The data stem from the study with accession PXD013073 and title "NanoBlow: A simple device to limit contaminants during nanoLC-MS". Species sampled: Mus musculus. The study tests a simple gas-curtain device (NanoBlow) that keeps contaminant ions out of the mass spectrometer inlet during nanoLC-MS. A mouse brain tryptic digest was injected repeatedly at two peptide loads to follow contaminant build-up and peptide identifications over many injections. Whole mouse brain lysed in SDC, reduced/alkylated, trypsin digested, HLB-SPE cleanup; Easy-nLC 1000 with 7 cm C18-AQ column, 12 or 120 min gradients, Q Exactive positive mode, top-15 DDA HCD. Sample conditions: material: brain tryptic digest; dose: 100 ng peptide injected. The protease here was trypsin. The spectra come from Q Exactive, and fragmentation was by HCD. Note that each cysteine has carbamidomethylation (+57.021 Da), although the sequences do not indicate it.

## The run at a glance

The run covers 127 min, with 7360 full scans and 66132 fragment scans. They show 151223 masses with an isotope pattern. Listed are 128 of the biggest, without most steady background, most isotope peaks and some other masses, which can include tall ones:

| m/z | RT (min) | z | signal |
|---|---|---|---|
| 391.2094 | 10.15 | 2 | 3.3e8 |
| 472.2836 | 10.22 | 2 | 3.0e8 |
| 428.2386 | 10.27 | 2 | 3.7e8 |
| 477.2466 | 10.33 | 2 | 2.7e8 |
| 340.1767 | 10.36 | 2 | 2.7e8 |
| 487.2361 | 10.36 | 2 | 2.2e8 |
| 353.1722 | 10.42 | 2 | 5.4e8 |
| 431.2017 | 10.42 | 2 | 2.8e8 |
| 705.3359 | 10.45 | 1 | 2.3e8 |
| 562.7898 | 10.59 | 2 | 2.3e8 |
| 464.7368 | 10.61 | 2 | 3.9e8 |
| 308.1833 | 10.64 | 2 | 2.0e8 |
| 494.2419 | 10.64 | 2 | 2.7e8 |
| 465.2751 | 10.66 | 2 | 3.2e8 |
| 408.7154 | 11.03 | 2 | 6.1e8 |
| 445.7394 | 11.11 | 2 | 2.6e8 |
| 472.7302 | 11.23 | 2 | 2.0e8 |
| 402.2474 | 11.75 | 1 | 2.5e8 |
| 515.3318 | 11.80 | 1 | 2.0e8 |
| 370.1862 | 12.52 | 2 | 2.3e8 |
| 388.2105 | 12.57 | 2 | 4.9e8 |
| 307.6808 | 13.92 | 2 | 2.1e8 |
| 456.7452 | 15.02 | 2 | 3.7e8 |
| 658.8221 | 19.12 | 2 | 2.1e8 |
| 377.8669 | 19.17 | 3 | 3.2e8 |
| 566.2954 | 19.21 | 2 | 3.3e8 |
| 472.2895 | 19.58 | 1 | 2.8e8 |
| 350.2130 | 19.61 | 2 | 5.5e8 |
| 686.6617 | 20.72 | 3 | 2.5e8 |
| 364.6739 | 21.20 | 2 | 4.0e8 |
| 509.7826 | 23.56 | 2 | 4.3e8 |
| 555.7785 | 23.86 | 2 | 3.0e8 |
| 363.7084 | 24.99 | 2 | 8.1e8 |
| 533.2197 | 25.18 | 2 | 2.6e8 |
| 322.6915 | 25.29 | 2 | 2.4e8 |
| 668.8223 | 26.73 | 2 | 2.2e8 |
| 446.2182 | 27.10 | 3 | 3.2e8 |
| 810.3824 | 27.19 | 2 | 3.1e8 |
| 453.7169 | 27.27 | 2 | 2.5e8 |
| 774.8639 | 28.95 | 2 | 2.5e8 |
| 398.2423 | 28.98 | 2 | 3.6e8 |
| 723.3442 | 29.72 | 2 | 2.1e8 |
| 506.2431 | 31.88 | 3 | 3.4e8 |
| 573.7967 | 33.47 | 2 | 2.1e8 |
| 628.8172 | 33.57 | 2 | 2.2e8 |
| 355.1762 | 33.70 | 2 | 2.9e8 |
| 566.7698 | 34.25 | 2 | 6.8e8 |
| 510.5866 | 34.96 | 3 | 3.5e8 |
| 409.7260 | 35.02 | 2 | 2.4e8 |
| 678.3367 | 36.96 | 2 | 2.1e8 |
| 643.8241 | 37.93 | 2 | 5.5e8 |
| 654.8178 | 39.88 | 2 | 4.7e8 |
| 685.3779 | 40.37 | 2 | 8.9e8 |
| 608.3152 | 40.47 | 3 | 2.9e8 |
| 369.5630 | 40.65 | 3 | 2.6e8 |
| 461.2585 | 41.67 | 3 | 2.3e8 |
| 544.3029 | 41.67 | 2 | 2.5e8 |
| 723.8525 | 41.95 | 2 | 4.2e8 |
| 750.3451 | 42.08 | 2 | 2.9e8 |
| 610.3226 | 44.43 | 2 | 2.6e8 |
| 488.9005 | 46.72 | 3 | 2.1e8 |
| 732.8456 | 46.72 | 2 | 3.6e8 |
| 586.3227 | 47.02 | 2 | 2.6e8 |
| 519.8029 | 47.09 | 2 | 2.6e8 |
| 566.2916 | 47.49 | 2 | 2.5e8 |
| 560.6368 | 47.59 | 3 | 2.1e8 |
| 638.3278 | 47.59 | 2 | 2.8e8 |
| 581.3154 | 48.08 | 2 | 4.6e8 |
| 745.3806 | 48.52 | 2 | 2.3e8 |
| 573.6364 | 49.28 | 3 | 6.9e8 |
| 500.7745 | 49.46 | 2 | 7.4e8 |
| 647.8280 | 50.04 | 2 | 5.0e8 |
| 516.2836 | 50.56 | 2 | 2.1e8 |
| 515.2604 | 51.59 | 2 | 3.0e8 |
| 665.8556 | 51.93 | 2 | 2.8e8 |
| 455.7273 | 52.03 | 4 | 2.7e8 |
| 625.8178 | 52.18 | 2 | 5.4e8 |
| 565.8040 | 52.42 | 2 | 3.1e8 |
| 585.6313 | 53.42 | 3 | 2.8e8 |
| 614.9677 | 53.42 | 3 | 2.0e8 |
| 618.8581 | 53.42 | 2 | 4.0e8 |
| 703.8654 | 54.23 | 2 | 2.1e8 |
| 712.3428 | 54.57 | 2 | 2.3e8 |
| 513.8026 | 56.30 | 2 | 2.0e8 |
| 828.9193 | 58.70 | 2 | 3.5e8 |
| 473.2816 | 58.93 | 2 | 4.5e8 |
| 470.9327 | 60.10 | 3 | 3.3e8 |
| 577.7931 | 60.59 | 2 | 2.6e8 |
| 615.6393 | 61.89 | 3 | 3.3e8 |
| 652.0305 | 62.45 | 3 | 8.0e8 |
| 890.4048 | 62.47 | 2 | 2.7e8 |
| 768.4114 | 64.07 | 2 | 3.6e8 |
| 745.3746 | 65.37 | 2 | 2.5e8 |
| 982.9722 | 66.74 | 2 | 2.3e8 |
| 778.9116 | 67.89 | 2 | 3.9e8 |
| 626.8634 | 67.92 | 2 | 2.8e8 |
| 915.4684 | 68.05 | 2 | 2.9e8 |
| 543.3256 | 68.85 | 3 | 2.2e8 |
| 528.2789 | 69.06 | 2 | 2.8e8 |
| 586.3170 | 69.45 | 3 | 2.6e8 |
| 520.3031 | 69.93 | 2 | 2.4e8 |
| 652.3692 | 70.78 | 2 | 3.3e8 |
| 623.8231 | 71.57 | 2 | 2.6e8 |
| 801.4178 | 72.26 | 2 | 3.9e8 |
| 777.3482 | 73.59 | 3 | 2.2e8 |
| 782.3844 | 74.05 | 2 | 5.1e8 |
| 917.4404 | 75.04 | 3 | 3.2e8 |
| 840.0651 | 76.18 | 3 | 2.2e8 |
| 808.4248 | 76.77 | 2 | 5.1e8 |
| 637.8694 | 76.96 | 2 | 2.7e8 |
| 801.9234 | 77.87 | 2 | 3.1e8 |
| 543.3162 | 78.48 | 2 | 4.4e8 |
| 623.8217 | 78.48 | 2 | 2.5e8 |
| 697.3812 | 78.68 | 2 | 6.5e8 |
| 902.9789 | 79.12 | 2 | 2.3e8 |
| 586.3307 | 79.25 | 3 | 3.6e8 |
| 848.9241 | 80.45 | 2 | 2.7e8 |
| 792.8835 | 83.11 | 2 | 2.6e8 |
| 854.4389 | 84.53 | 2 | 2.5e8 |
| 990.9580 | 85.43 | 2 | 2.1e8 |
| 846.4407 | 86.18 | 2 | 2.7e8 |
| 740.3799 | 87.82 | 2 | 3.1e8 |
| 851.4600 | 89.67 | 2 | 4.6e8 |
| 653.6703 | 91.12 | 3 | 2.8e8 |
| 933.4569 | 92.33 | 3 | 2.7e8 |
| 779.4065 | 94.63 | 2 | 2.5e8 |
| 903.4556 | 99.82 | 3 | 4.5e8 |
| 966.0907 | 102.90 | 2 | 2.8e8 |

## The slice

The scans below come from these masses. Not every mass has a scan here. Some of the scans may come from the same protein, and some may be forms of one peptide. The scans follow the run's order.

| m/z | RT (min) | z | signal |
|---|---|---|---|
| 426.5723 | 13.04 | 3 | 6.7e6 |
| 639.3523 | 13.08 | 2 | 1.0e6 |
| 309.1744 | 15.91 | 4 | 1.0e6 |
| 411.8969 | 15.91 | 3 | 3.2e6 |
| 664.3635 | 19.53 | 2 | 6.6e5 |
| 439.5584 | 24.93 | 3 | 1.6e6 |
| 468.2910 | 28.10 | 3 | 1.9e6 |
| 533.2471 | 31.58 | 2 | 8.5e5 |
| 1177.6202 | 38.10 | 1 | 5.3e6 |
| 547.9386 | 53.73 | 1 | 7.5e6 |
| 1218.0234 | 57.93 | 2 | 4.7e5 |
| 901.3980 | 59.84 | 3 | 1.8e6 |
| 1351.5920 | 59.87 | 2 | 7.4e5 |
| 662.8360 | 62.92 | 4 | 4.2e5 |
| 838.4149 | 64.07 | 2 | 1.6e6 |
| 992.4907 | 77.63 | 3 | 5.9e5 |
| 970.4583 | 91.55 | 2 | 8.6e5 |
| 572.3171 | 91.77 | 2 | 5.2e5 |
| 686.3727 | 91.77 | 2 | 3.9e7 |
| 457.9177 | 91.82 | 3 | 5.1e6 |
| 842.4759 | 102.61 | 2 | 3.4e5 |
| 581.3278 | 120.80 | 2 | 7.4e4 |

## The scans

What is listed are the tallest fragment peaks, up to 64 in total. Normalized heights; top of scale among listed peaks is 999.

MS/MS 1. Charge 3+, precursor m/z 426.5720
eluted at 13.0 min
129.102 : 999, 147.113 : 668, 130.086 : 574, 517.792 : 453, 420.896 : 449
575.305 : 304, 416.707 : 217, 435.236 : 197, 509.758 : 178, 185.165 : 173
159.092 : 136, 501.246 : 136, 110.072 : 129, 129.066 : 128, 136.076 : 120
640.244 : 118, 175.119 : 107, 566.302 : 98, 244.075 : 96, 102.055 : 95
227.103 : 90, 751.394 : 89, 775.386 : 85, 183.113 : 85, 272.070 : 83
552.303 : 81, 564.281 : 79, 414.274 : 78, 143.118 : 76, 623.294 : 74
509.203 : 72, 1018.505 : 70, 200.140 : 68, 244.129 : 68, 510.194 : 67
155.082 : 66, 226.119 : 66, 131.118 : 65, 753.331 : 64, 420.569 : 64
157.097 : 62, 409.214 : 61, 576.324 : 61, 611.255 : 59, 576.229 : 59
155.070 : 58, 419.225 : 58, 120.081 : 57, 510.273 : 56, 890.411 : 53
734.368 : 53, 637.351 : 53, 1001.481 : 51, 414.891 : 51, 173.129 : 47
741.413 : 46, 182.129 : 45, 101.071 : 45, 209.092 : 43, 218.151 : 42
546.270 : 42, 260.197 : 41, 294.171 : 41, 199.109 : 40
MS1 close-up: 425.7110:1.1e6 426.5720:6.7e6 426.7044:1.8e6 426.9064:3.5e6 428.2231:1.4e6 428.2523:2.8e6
Assignment: KDHRPETPGIK
Conf.: 99%
Next best: n/a
Assigned peaks: 102.055 -> E immonium; 110.072 -> H immonium; 129.102 -> y1-H2O; 130.086 -> y1-NH3; 147.113 -> y1; 155.082 -> int. PG; 199.109 -> int. TP; 226.119 -> b2-H2O; 227.103 -> b2-NH3; 244.129 -> b2; 260.197 -> y2; 414.274 -> y4; 420.569 -> p-H2O+++; 420.896 -> p-NH3+++; 501.246 -> b9-NH3++; 509.758 -> b9++; 517.792 -> y9++; 566.302 -> b10++; 575.305 -> y10++; 741.413 -> y7; 1001.481 -> b9-NH3; 1018.505 -> b9

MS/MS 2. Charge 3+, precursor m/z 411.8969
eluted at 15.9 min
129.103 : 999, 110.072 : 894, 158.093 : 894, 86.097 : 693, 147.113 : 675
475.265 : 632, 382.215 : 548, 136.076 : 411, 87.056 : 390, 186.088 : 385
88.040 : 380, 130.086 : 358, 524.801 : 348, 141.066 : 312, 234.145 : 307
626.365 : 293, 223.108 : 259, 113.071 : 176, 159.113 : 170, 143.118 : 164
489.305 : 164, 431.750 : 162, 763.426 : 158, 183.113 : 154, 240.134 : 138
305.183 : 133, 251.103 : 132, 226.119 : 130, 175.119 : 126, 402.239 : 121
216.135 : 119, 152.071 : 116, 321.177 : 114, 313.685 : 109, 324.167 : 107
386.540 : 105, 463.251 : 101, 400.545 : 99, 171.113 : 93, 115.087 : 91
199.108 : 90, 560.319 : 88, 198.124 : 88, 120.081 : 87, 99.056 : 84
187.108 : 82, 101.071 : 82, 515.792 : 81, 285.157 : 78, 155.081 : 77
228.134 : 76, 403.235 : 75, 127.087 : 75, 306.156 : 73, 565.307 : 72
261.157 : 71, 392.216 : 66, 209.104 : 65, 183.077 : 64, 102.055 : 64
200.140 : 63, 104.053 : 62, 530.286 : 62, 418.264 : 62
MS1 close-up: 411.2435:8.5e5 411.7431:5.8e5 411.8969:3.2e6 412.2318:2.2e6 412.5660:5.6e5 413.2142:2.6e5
Assignment: NAVSVHHALASK
Conf.: 99%
Next best: n/a
Assigned peaks: 86.097 -> L/I immonium; 87.056 -> a1; 110.072 -> H immonium; 129.103 -> y1-H2O; 130.086 -> y1-NH3; 143.118 -> int. AV-CO; 147.113 -> y1; 158.093 -> a2; 159.113 -> int. VS-CO; 171.113 -> int. AV; 186.088 -> b2; 187.108 -> int. VS; 209.104 -> int. HA; 216.135 -> y2-H2O; 234.145 -> y2; 285.157 -> b3; 305.183 -> y3; 306.156 -> int. SVH-H2O; 313.685 -> y6++; 324.167 -> int. SVH; 382.215 -> y7++; 418.264 -> y4; 431.750 -> y8++; 475.265 -> y9++; 489.305 -> y5; 515.792 -> y10-H2O++; 524.801 -> y10++; 560.319 -> y11++; 626.365 -> y6; 763.426 -> y7

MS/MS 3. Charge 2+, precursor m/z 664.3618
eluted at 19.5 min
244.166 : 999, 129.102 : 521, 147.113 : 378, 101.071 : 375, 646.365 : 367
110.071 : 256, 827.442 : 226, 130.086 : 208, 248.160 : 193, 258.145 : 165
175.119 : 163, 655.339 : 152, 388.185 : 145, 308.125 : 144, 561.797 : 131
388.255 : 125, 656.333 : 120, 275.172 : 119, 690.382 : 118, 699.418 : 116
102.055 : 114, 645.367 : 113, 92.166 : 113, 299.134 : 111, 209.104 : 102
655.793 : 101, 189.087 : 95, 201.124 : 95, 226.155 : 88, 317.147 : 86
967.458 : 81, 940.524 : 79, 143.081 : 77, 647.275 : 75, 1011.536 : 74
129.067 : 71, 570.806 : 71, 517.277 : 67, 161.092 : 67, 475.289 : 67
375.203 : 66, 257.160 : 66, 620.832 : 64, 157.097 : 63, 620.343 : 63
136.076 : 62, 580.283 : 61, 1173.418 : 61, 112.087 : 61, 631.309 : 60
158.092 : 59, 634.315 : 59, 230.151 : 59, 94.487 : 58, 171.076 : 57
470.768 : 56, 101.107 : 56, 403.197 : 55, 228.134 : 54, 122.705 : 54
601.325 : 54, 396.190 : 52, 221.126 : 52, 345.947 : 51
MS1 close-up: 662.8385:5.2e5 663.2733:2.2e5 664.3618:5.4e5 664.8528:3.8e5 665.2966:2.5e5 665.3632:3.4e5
Assignment: STQALHNTNLTK
Conf.: 90%
Next best: n/a
Assigned peaks: 101.071 -> Q immonium; 101.107 -> K immonium; 110.071 -> H immonium; 129.102 -> y1-H2O; 130.086 -> y1-NH3; 147.113 -> y1; 161.092 -> a2; 171.076 -> b2-H2O; 189.087 -> b2; 230.151 -> y2-H2O; 248.160 -> y2; 299.134 -> b3-H2O; 317.147 -> b3; 388.185 -> b4; 470.768 -> y8++; 475.289 -> y4; 561.797 -> y10-NH3++; 620.832 -> y11++; 655.339 -> p-H2O++; 690.382 -> y6; 827.442 -> y7; 940.524 -> y8; 967.458 -> b9

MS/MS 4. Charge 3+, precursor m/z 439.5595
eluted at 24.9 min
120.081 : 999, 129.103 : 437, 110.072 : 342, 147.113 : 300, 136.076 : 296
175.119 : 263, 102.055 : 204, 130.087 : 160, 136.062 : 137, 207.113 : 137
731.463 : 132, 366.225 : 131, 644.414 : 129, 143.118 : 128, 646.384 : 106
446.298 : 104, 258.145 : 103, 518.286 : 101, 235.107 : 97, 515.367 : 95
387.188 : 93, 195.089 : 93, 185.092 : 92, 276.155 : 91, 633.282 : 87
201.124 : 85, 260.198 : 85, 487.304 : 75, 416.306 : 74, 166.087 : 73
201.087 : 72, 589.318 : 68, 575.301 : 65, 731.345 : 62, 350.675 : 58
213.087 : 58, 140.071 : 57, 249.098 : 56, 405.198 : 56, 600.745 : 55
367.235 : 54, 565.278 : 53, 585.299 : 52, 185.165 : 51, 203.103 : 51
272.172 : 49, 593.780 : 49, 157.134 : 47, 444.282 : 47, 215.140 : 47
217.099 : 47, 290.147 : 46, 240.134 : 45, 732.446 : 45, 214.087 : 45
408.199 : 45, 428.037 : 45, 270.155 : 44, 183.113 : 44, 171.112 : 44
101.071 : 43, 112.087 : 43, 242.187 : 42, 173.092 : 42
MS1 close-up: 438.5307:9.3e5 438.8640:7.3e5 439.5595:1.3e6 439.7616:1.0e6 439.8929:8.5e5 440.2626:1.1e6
Assignment: IQHGEYALEEK
Conf.: 99%
Next best: n/a
Assigned peaks: 101.071 -> Q immonium; 102.055 -> E immonium; 110.072 -> H immonium; 129.103 -> y1-H2O; 130.087 -> y1-NH3; 136.076 -> Y immonium; 147.113 -> y1; 203.103 -> y3++; 258.145 -> y2-H2O; 276.155 -> y2; 387.188 -> y3-H2O; 405.198 -> y3; 518.286 -> y4; 565.278 -> b5; 589.318 -> y5; 593.780 -> y10-NH3++

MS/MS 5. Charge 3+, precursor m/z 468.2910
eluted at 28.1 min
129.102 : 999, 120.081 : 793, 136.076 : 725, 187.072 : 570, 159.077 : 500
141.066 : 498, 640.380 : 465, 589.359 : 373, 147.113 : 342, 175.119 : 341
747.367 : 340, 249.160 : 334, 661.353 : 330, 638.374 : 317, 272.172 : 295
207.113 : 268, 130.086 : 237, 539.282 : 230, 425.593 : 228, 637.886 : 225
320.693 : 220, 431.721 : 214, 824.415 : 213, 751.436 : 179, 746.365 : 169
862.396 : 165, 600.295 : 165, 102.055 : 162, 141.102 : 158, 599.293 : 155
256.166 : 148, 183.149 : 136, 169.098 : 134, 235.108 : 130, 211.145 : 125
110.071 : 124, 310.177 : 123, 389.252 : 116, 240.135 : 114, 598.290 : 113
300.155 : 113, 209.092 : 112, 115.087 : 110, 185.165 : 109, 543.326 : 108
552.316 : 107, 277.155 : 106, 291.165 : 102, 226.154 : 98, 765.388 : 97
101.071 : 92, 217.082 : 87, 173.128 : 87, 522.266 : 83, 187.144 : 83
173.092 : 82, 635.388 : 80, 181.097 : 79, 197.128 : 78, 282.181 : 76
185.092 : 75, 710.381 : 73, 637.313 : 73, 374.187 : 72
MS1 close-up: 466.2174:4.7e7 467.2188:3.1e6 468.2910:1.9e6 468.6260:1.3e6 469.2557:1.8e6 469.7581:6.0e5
Assignment: KPPLAQKPSIAPR
Conf.: 99%
Next best: n/a
Assigned peaks: 101.071 -> Q immonium; 175.119 -> y1; 226.154 -> b2; 272.172 -> y2; 320.693 -> y6++; 425.593 -> y12+++; 543.326 -> y5; 589.359 -> y11++; 635.388 -> b6; 637.886 -> y12++; 640.380 -> y6

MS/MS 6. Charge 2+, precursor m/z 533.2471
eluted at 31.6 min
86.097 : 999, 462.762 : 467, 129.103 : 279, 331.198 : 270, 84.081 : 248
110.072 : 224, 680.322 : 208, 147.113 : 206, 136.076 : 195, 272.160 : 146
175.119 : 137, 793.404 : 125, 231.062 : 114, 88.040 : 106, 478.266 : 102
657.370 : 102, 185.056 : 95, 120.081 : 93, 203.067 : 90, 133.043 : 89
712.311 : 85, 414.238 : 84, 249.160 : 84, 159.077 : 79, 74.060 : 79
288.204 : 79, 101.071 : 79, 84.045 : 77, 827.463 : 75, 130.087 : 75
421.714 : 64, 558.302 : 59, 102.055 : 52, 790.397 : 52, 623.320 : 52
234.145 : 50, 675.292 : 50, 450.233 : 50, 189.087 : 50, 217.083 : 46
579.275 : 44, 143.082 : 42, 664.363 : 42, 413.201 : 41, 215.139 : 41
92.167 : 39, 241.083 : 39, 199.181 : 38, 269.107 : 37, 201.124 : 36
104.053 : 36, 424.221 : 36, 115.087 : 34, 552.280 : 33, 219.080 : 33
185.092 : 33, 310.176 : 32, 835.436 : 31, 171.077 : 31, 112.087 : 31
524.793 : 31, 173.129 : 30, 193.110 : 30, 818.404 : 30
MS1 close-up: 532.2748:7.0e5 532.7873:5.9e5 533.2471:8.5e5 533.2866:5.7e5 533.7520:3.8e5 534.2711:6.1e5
Assignment: DDGNSVFPSK
Conf.: 99%
Next best: n/a
Assigned peaks: 84.081 -> K-NH3 immonium; 88.040 -> a1; 120.081 -> F immonium; 129.103 -> y1-H2O; 130.087 -> y1-NH3; 147.113 -> y1; 203.067 -> a2; 231.062 -> b2; 234.145 -> y2; 331.198 -> y3; 478.266 -> y4; 664.363 -> y6; 818.404 -> y8-NH3; 835.436 -> y8

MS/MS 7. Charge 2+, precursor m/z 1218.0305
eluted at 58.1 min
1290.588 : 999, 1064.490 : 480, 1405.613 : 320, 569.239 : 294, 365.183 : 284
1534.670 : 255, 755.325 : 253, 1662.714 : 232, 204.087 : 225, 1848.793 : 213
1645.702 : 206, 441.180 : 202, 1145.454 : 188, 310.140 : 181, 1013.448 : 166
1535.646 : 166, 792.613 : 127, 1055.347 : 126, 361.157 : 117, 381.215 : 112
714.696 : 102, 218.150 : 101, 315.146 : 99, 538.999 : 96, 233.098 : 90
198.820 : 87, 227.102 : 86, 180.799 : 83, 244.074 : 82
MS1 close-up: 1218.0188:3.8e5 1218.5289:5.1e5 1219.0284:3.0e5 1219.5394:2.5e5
Assignment: EPTMQWQEDPEPEDENVYAK
Conf.: 90%
Next best: n/a
Assigned peaks: 218.150 -> y2; 227.102 -> b2; 233.098 -> int. TM; 310.140 -> b3-H2O; 315.146 -> int. QW; 361.157 -> int. TMQ; 381.215 -> y3; 441.180 -> b4-H2O; 569.239 -> b5-H2O; 755.325 -> b6-H2O; 1064.490 -> y9; 1145.454 -> b9; 1290.588 -> y11; 1405.613 -> y12; 1534.670 -> y13; 1645.702 -> y14-NH3; 1662.714 -> y14; 1848.793 -> y15

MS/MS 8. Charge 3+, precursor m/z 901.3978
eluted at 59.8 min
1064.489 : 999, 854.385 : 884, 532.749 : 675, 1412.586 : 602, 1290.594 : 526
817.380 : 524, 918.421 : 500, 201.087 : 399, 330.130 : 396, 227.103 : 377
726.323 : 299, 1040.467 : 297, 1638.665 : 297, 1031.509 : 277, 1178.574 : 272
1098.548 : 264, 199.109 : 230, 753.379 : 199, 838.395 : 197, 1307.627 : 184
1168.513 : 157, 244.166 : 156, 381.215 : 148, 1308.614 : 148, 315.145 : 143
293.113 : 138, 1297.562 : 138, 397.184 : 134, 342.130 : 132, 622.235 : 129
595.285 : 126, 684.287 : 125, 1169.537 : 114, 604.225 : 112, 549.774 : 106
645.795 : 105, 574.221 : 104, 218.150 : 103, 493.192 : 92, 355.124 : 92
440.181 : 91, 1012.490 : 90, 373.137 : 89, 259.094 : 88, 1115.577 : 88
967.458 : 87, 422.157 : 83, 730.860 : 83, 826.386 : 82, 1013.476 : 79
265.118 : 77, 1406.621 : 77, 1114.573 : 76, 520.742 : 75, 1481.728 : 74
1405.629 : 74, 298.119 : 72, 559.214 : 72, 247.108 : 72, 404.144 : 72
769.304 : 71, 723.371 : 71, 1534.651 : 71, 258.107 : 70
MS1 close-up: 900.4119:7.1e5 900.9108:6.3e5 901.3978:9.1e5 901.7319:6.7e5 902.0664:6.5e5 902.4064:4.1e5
Relative to scan 7, the neutral mass is about 267.13 Da heavier. Recurring here: scan 7's y2, y3, y9, y11, y12 and y13. Shifted by that mass: that scan's b9 to 1412.586 (b11 here).
Assignment: (-17.03)-QREPTMQWQEDPEPEDENVYAK
Conf.: 99%
Next best: n/a
Assigned peaks: 199.109 -> int. PT; 218.150 -> y2; 227.103 -> int. EP; 258.107 -> int. QE; 315.145 -> int. QW; 342.130 -> int. EDP; 355.124 -> int. QED-H2O; 373.137 -> int. QED; 381.215 -> y3; 397.184 -> b3; 520.742 -> b8++; 532.749 -> y9++; 559.214 -> int. WQED; 595.285 -> b5; 645.795 -> y11++; 684.287 -> int. PEDENV; 723.371 -> y6; 726.323 -> b6; 826.386 -> a7; 838.395 -> y7; 854.385 -> b7; 1040.467 -> b8; 1064.489 -> y9; 1168.513 -> b9; 1290.594 -> y11; 1297.562 -> b10; 1405.629 -> y12; 1406.621 -> y12 M+1; 1412.586 -> b11; 1534.651 -> y13; 1638.665 -> b13

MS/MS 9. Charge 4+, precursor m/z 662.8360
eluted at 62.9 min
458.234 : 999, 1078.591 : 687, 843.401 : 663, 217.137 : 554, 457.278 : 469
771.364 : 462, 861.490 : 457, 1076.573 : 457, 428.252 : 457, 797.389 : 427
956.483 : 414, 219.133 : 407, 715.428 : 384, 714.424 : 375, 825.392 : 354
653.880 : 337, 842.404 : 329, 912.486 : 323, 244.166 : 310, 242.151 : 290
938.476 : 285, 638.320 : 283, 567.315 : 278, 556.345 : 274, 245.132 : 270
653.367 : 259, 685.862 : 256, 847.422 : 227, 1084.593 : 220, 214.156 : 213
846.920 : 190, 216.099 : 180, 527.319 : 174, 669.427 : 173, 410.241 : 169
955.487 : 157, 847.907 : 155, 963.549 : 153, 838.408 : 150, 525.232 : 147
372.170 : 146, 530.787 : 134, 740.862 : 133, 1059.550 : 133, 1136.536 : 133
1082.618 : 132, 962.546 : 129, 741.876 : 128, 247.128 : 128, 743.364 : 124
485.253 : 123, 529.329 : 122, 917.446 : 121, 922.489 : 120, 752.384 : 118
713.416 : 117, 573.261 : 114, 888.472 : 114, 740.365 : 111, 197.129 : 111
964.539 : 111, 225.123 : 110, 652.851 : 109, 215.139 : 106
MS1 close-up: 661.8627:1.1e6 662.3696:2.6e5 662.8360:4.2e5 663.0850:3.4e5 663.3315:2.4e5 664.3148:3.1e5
Assignment: FSHLAADTIVNGAATSHLAPTDPADR
Conf.: 90%
Next best: n/a
Assigned peaks: 372.170 -> b3; 428.252 -> int. TIVN; 458.234 -> y4; 485.253 -> b4; 573.261 -> y5; 740.365 -> y15++; 740.862 -> y15++ M+1; 771.364 -> y7; 797.389 -> y16++; 825.392 -> b25+++; 838.408 -> b17-H2O++; 842.404 -> y8; 843.401 -> b8; 846.920 -> y17++; 847.422 -> b17++; 938.476 -> b9-H2O; 955.487 -> y9; 956.483 -> b9

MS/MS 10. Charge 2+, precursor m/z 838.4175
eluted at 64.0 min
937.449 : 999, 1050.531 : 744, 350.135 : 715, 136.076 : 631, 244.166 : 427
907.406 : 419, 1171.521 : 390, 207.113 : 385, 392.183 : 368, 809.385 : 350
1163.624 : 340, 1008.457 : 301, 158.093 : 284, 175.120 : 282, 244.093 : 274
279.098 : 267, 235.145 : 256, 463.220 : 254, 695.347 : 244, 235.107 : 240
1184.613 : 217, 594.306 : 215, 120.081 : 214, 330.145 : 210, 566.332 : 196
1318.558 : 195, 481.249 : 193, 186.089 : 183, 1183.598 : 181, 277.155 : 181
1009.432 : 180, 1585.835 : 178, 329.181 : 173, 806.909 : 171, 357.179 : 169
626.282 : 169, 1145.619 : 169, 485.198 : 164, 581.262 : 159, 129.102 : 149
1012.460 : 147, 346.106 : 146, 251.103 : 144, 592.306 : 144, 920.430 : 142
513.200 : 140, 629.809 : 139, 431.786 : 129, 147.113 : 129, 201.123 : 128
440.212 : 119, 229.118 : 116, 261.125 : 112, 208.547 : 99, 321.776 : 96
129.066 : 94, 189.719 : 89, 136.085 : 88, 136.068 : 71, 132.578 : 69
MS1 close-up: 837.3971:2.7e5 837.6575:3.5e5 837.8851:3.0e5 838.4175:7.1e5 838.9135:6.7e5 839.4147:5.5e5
Assignment: AYDYLIQNTSFANR
Conf.: 99%
Next best: n/a
Assigned peaks: 120.081 -> F immonium; 136.076 -> Y immonium; 158.093 -> y1-NH3; 175.120 -> y1; 186.089 -> int. AN; 207.113 -> a2; 235.107 -> b2; 251.103 -> int. YD-CO; 277.155 -> int. YL; 279.098 -> int. YD; 350.135 -> b3; 392.183 -> int. DYL; 513.200 -> b4; 594.306 -> y5; 626.282 -> b5; 695.347 -> y6; 809.385 -> y7; 920.430 -> y8-NH3; 937.449 -> y8; 1050.531 -> y9; 1145.619 -> y10-H2O; 1163.624 -> y10

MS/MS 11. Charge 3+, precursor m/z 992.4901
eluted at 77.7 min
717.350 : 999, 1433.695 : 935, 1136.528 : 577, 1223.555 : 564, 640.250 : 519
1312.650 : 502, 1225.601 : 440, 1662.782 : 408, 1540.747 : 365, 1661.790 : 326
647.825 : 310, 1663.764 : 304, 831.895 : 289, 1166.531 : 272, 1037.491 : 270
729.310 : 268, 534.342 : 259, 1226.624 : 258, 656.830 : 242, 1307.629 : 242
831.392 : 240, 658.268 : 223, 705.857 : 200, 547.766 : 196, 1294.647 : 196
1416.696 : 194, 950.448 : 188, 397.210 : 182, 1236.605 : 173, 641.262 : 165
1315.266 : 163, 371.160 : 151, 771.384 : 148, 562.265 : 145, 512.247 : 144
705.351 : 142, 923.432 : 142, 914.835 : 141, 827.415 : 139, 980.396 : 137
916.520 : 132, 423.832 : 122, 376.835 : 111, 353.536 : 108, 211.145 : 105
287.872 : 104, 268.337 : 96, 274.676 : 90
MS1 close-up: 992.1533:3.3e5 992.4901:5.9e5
Assignment: APSERPGTSAGTLSPMPLGESGEDDVFLR at M+2
Conf.: 90%
Next best: n/a
Assigned peaks: 211.145 -> int. PL; 397.210 -> int. PLGE; 534.342 -> y4; 547.766 -> b12-H2O++; 647.825 -> b14-H2O++; 656.830 -> b14++; 705.351 -> b15++; 705.857 -> b15++ M+1; 717.350 -> y13++; 831.392 -> y15++; 831.895 -> y15++ M+1; 950.448 -> y8; 1037.491 -> y9; 1166.531 -> y10; 1223.555 -> y11; 1294.647 -> b14-H2O; 1312.650 -> b14; 1433.695 -> y13; 1540.747 -> b16; 1661.790 -> y15; 1662.782 -> y15 M+1

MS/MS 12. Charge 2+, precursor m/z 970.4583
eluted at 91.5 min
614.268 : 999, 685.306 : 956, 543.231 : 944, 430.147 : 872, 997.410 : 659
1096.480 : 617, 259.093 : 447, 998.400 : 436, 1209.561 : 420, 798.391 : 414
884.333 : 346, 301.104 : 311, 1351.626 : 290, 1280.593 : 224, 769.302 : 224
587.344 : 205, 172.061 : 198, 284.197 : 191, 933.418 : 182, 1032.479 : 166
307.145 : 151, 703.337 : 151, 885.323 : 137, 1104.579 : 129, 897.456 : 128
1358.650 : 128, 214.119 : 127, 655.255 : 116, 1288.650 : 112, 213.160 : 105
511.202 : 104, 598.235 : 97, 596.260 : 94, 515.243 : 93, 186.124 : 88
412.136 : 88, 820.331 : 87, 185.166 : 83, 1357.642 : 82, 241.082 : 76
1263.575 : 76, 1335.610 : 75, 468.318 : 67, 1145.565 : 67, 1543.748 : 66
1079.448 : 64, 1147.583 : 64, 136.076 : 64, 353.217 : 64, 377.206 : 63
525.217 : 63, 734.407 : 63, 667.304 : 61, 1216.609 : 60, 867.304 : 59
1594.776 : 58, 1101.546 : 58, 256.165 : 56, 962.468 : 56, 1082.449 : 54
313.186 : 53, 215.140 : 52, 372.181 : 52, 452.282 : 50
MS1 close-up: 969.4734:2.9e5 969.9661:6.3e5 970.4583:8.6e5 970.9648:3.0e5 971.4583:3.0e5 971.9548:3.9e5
Assignment: VDDELTALVVDNGSGM(+15.99)CK at M+1
Conf.: 80%
Next best: other - 20%
Assigned peaks: 307.145 -> y2; 511.202 -> y4; 598.235 -> y5; 655.255 -> y6; 769.302 -> y7; 820.331 -> y8-CH4SO; 867.304 -> y8-NH3; 884.333 -> y8

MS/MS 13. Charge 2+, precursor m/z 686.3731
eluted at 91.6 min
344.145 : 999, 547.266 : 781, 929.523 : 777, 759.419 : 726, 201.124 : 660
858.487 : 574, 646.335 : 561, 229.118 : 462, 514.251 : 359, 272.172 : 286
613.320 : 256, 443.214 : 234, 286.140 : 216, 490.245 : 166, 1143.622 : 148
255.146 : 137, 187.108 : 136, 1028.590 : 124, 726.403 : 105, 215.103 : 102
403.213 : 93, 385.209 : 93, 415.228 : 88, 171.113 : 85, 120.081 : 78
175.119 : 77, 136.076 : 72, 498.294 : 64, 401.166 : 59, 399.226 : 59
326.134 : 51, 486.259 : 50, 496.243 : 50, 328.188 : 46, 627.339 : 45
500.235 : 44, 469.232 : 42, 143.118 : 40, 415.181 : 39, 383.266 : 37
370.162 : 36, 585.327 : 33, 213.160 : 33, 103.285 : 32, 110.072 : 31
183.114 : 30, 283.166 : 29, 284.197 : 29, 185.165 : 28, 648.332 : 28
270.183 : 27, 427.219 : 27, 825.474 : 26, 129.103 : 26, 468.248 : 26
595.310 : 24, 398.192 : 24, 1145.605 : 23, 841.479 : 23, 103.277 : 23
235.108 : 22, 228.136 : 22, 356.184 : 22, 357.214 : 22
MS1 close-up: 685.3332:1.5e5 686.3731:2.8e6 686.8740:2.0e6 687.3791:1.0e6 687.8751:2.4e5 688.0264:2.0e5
Assignment: DLDVAVLVGSMPR
Conf.: 99%
Next best: n/a
Assigned peaks: 143.118 -> int. VA-CO; 171.113 -> int. VA; 175.119 -> y1; 185.165 -> int. VL-CO; 187.108 -> int. DV-CO; 201.124 -> a2; 213.160 -> int. VL; 215.103 -> int. DV; 229.118 -> b2; 255.146 -> y2-NH3; 270.183 -> int. VAV; 272.172 -> y2; 284.197 -> int. AVL; 286.140 -> int. DVA; 326.134 -> b3-H2O; 328.188 -> int. LDV; 344.145 -> b3; 357.214 -> int. LVGS; 383.266 -> int. VAVL; 385.209 -> int. DVAV; 399.226 -> int. LDVA; 403.213 -> y3; 443.214 -> b4; 486.259 -> a5; 490.245 -> y4; 496.243 -> b5-H2O; 514.251 -> b5; 547.266 -> y5; 585.327 -> a6; 595.310 -> b6-H2O; 613.320 -> b6; 646.335 -> y6; 726.403 -> b7; 759.419 -> y7; 825.474 -> b8; 858.487 -> y8; 929.523 -> y9; 1028.590 -> y10; 1143.622 -> y11

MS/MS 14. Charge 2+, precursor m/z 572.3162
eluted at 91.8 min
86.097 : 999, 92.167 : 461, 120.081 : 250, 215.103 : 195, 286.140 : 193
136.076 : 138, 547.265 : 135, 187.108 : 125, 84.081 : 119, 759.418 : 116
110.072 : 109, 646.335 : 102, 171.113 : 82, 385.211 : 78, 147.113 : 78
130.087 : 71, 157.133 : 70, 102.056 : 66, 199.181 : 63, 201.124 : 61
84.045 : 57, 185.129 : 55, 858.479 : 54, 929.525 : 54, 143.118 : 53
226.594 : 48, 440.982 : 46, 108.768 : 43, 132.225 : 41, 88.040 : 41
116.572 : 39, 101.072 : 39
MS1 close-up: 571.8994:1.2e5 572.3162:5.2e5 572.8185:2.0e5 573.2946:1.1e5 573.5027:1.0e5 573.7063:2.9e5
Compared with scan 13, the neutral mass is about 228.11 Da lighter. The two peak together, so the shorter may have broken off the longer in the ion source. Shared peaks include that scan's y5, y6, y7 and y9. Shifted by that mass: that scan's b4 to 215.103 (b2 here), b5 to 286.140 (b3 here), b6 to 385.211 (b4 here).
Assignment: DVAVLVGSMPR
Conf.: 99%
Next best: n/a
Assigned peaks: 86.097 -> L/I immonium; 88.040 -> a1; 143.118 -> int. VA-CO; 171.113 -> int. VA; 187.108 -> a2; 215.103 -> b2; 286.140 -> b3; 385.211 -> b4; 547.265 -> y5; 646.335 -> y6; 759.418 -> y7; 929.525 -> y9

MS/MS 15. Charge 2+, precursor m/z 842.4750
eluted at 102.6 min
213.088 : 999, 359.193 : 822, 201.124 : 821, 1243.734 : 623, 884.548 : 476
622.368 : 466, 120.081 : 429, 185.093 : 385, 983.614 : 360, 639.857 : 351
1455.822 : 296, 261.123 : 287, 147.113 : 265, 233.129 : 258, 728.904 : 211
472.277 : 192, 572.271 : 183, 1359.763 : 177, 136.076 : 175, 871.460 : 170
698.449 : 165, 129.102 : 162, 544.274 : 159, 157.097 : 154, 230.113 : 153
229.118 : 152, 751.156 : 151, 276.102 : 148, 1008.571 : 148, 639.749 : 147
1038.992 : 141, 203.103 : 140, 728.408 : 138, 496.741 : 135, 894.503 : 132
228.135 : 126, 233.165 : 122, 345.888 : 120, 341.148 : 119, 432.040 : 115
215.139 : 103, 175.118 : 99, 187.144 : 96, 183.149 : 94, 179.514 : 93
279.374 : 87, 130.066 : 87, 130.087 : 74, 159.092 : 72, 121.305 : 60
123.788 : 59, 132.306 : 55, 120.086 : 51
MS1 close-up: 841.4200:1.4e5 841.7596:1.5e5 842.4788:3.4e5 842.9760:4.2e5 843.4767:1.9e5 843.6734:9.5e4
Assignment: DLPDPYVSVLLLPDK
Conf.: 99%
Next best: n/a
Assigned peaks: 129.102 -> y1-H2O; 130.087 -> y1-NH3; 136.076 -> Y immonium; 147.113 -> y1; 185.093 -> int. PD-CO; 201.124 -> a2; 213.088 -> int. PD; 229.118 -> b2; 233.129 -> int. PY-CO; 261.123 -> int. PY; 359.193 -> y3; 472.277 -> y4; 572.271 -> int. PDPYV; 622.368 -> y11++; 698.449 -> y6; 728.408 -> y13++; 728.904 -> y13++ M+1; 884.548 -> y8; 983.614 -> y9; 1243.734 -> y11; 1455.822 -> y13

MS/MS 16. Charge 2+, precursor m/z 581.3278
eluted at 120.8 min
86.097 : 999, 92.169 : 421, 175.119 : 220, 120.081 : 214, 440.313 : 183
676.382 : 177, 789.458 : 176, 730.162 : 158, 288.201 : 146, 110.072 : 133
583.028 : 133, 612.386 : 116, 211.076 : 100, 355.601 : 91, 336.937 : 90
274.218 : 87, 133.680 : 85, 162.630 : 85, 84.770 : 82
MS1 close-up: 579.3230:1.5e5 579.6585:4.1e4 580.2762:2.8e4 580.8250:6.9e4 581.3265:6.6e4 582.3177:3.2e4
Assignment: ERSLFPGSLR
Conf.: 90%
Next best: n/a
Assigned peaks: 86.097 -> L/I immonium; 120.081 -> F immonium; 175.119 -> y1; 288.201 -> y2; 676.382 -> y6; 789.458 -> y7

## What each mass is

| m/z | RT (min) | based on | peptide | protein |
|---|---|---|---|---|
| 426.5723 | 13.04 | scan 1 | KDHRPETPGIK | Psd3 |
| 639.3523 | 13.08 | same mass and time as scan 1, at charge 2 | KDHRPETPGIK | Psd3 |
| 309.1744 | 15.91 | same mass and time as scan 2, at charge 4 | NAVSVHHALASK | Psd3 |
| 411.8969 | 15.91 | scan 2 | NAVSVHHALASK | Psd3 |
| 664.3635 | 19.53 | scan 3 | STQALHNTNLTK | Hcn1 |
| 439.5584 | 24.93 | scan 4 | IQHGEYALEEK | Arhgef33 |
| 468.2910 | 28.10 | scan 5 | KPPLAQKPSIAPR | Hip1r |
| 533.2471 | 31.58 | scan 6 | DDGNSVFPSK | Hcn1 |
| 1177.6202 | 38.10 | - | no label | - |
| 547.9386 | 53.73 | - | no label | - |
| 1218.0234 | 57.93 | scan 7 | EPTMQWQEDPEPEDENVYAK | Ndufb11 |
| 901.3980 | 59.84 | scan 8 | (-17.03)-QREPTMQWQEDPEPEDENVYAK | Ndufb11 |
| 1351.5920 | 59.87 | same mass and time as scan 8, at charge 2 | (-17.03)-QREPTMQWQEDPEPEDENVYAK | Ndufb11 |
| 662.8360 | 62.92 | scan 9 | FSHLAADTIVNGAATSHLAPTDPADR | Hip1r |
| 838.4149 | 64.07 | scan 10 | AYDYLIQNTSFANR | Tpp2 |
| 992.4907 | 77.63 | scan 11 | APSERPGTSAGTLSPMPLGESGEDDVFLR at M+2 | Psd3 |
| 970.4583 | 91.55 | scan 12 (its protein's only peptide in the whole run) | VDDELTALVVDNGSGM(+15.99)CK at M+1 (uncertain) | Actbl2, if the peptide is right (rests on one peptide) |
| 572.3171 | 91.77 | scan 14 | DVAVLVGSMPR | Mdh1 |
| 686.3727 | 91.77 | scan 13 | DLDVAVLVGSMPR | Mdh1 |
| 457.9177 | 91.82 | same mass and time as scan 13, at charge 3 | DLDVAVLVGSMPR | Mdh1 |
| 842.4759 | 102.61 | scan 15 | DLPDPYVSVLLLPDK | Esyt1 |
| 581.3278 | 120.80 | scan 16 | ERSLFPGSLR | Arhgef33 |

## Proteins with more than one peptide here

- Scans 1, 2 and 11: 3 peptides of PH and SEC7 domain-containing protein 3 (Psd3, Q2PFD7). These scans cover residues 353-381, 833-844 and 1023-1033 of its 1037 residues.
- Scans 3 and 6: 2 peptides of Potassium/sodium hyperpolarization-activated cyclic nucleotide-gated channel 1 (Hcn1, O88704). These scans cover residues 15-24 and 791-802 of its 910 residues.
- Scans 4 and 16: 2 peptides of Rho guanine nucleotide exchange factor 33 (Arhgef33, Q8BW86). These scans cover residues 47-57 and 313-322 of its 850 residues.
- Scans 5 and 9: 2 peptides of Huntingtin-interacting protein 1-related protein (Hip1r, Q9JKY5). These scans cover residues 695-720 and 1037-1049 of its 1068 residues.
- Scans 7 and 8: 2 peptides of NADH dehydrogenase [ubiquinone] 1 beta subcomplex subunit 11, mitochondrial (Ndufb11, O09111). These scans cover residues 46-67 of its 151 residues.
- Scans 13 and 14: 2 peptides of Malate dehydrogenase, cytoplasmic (Mdh1, P14152). These scans cover residues 80-92 of its 334 residues.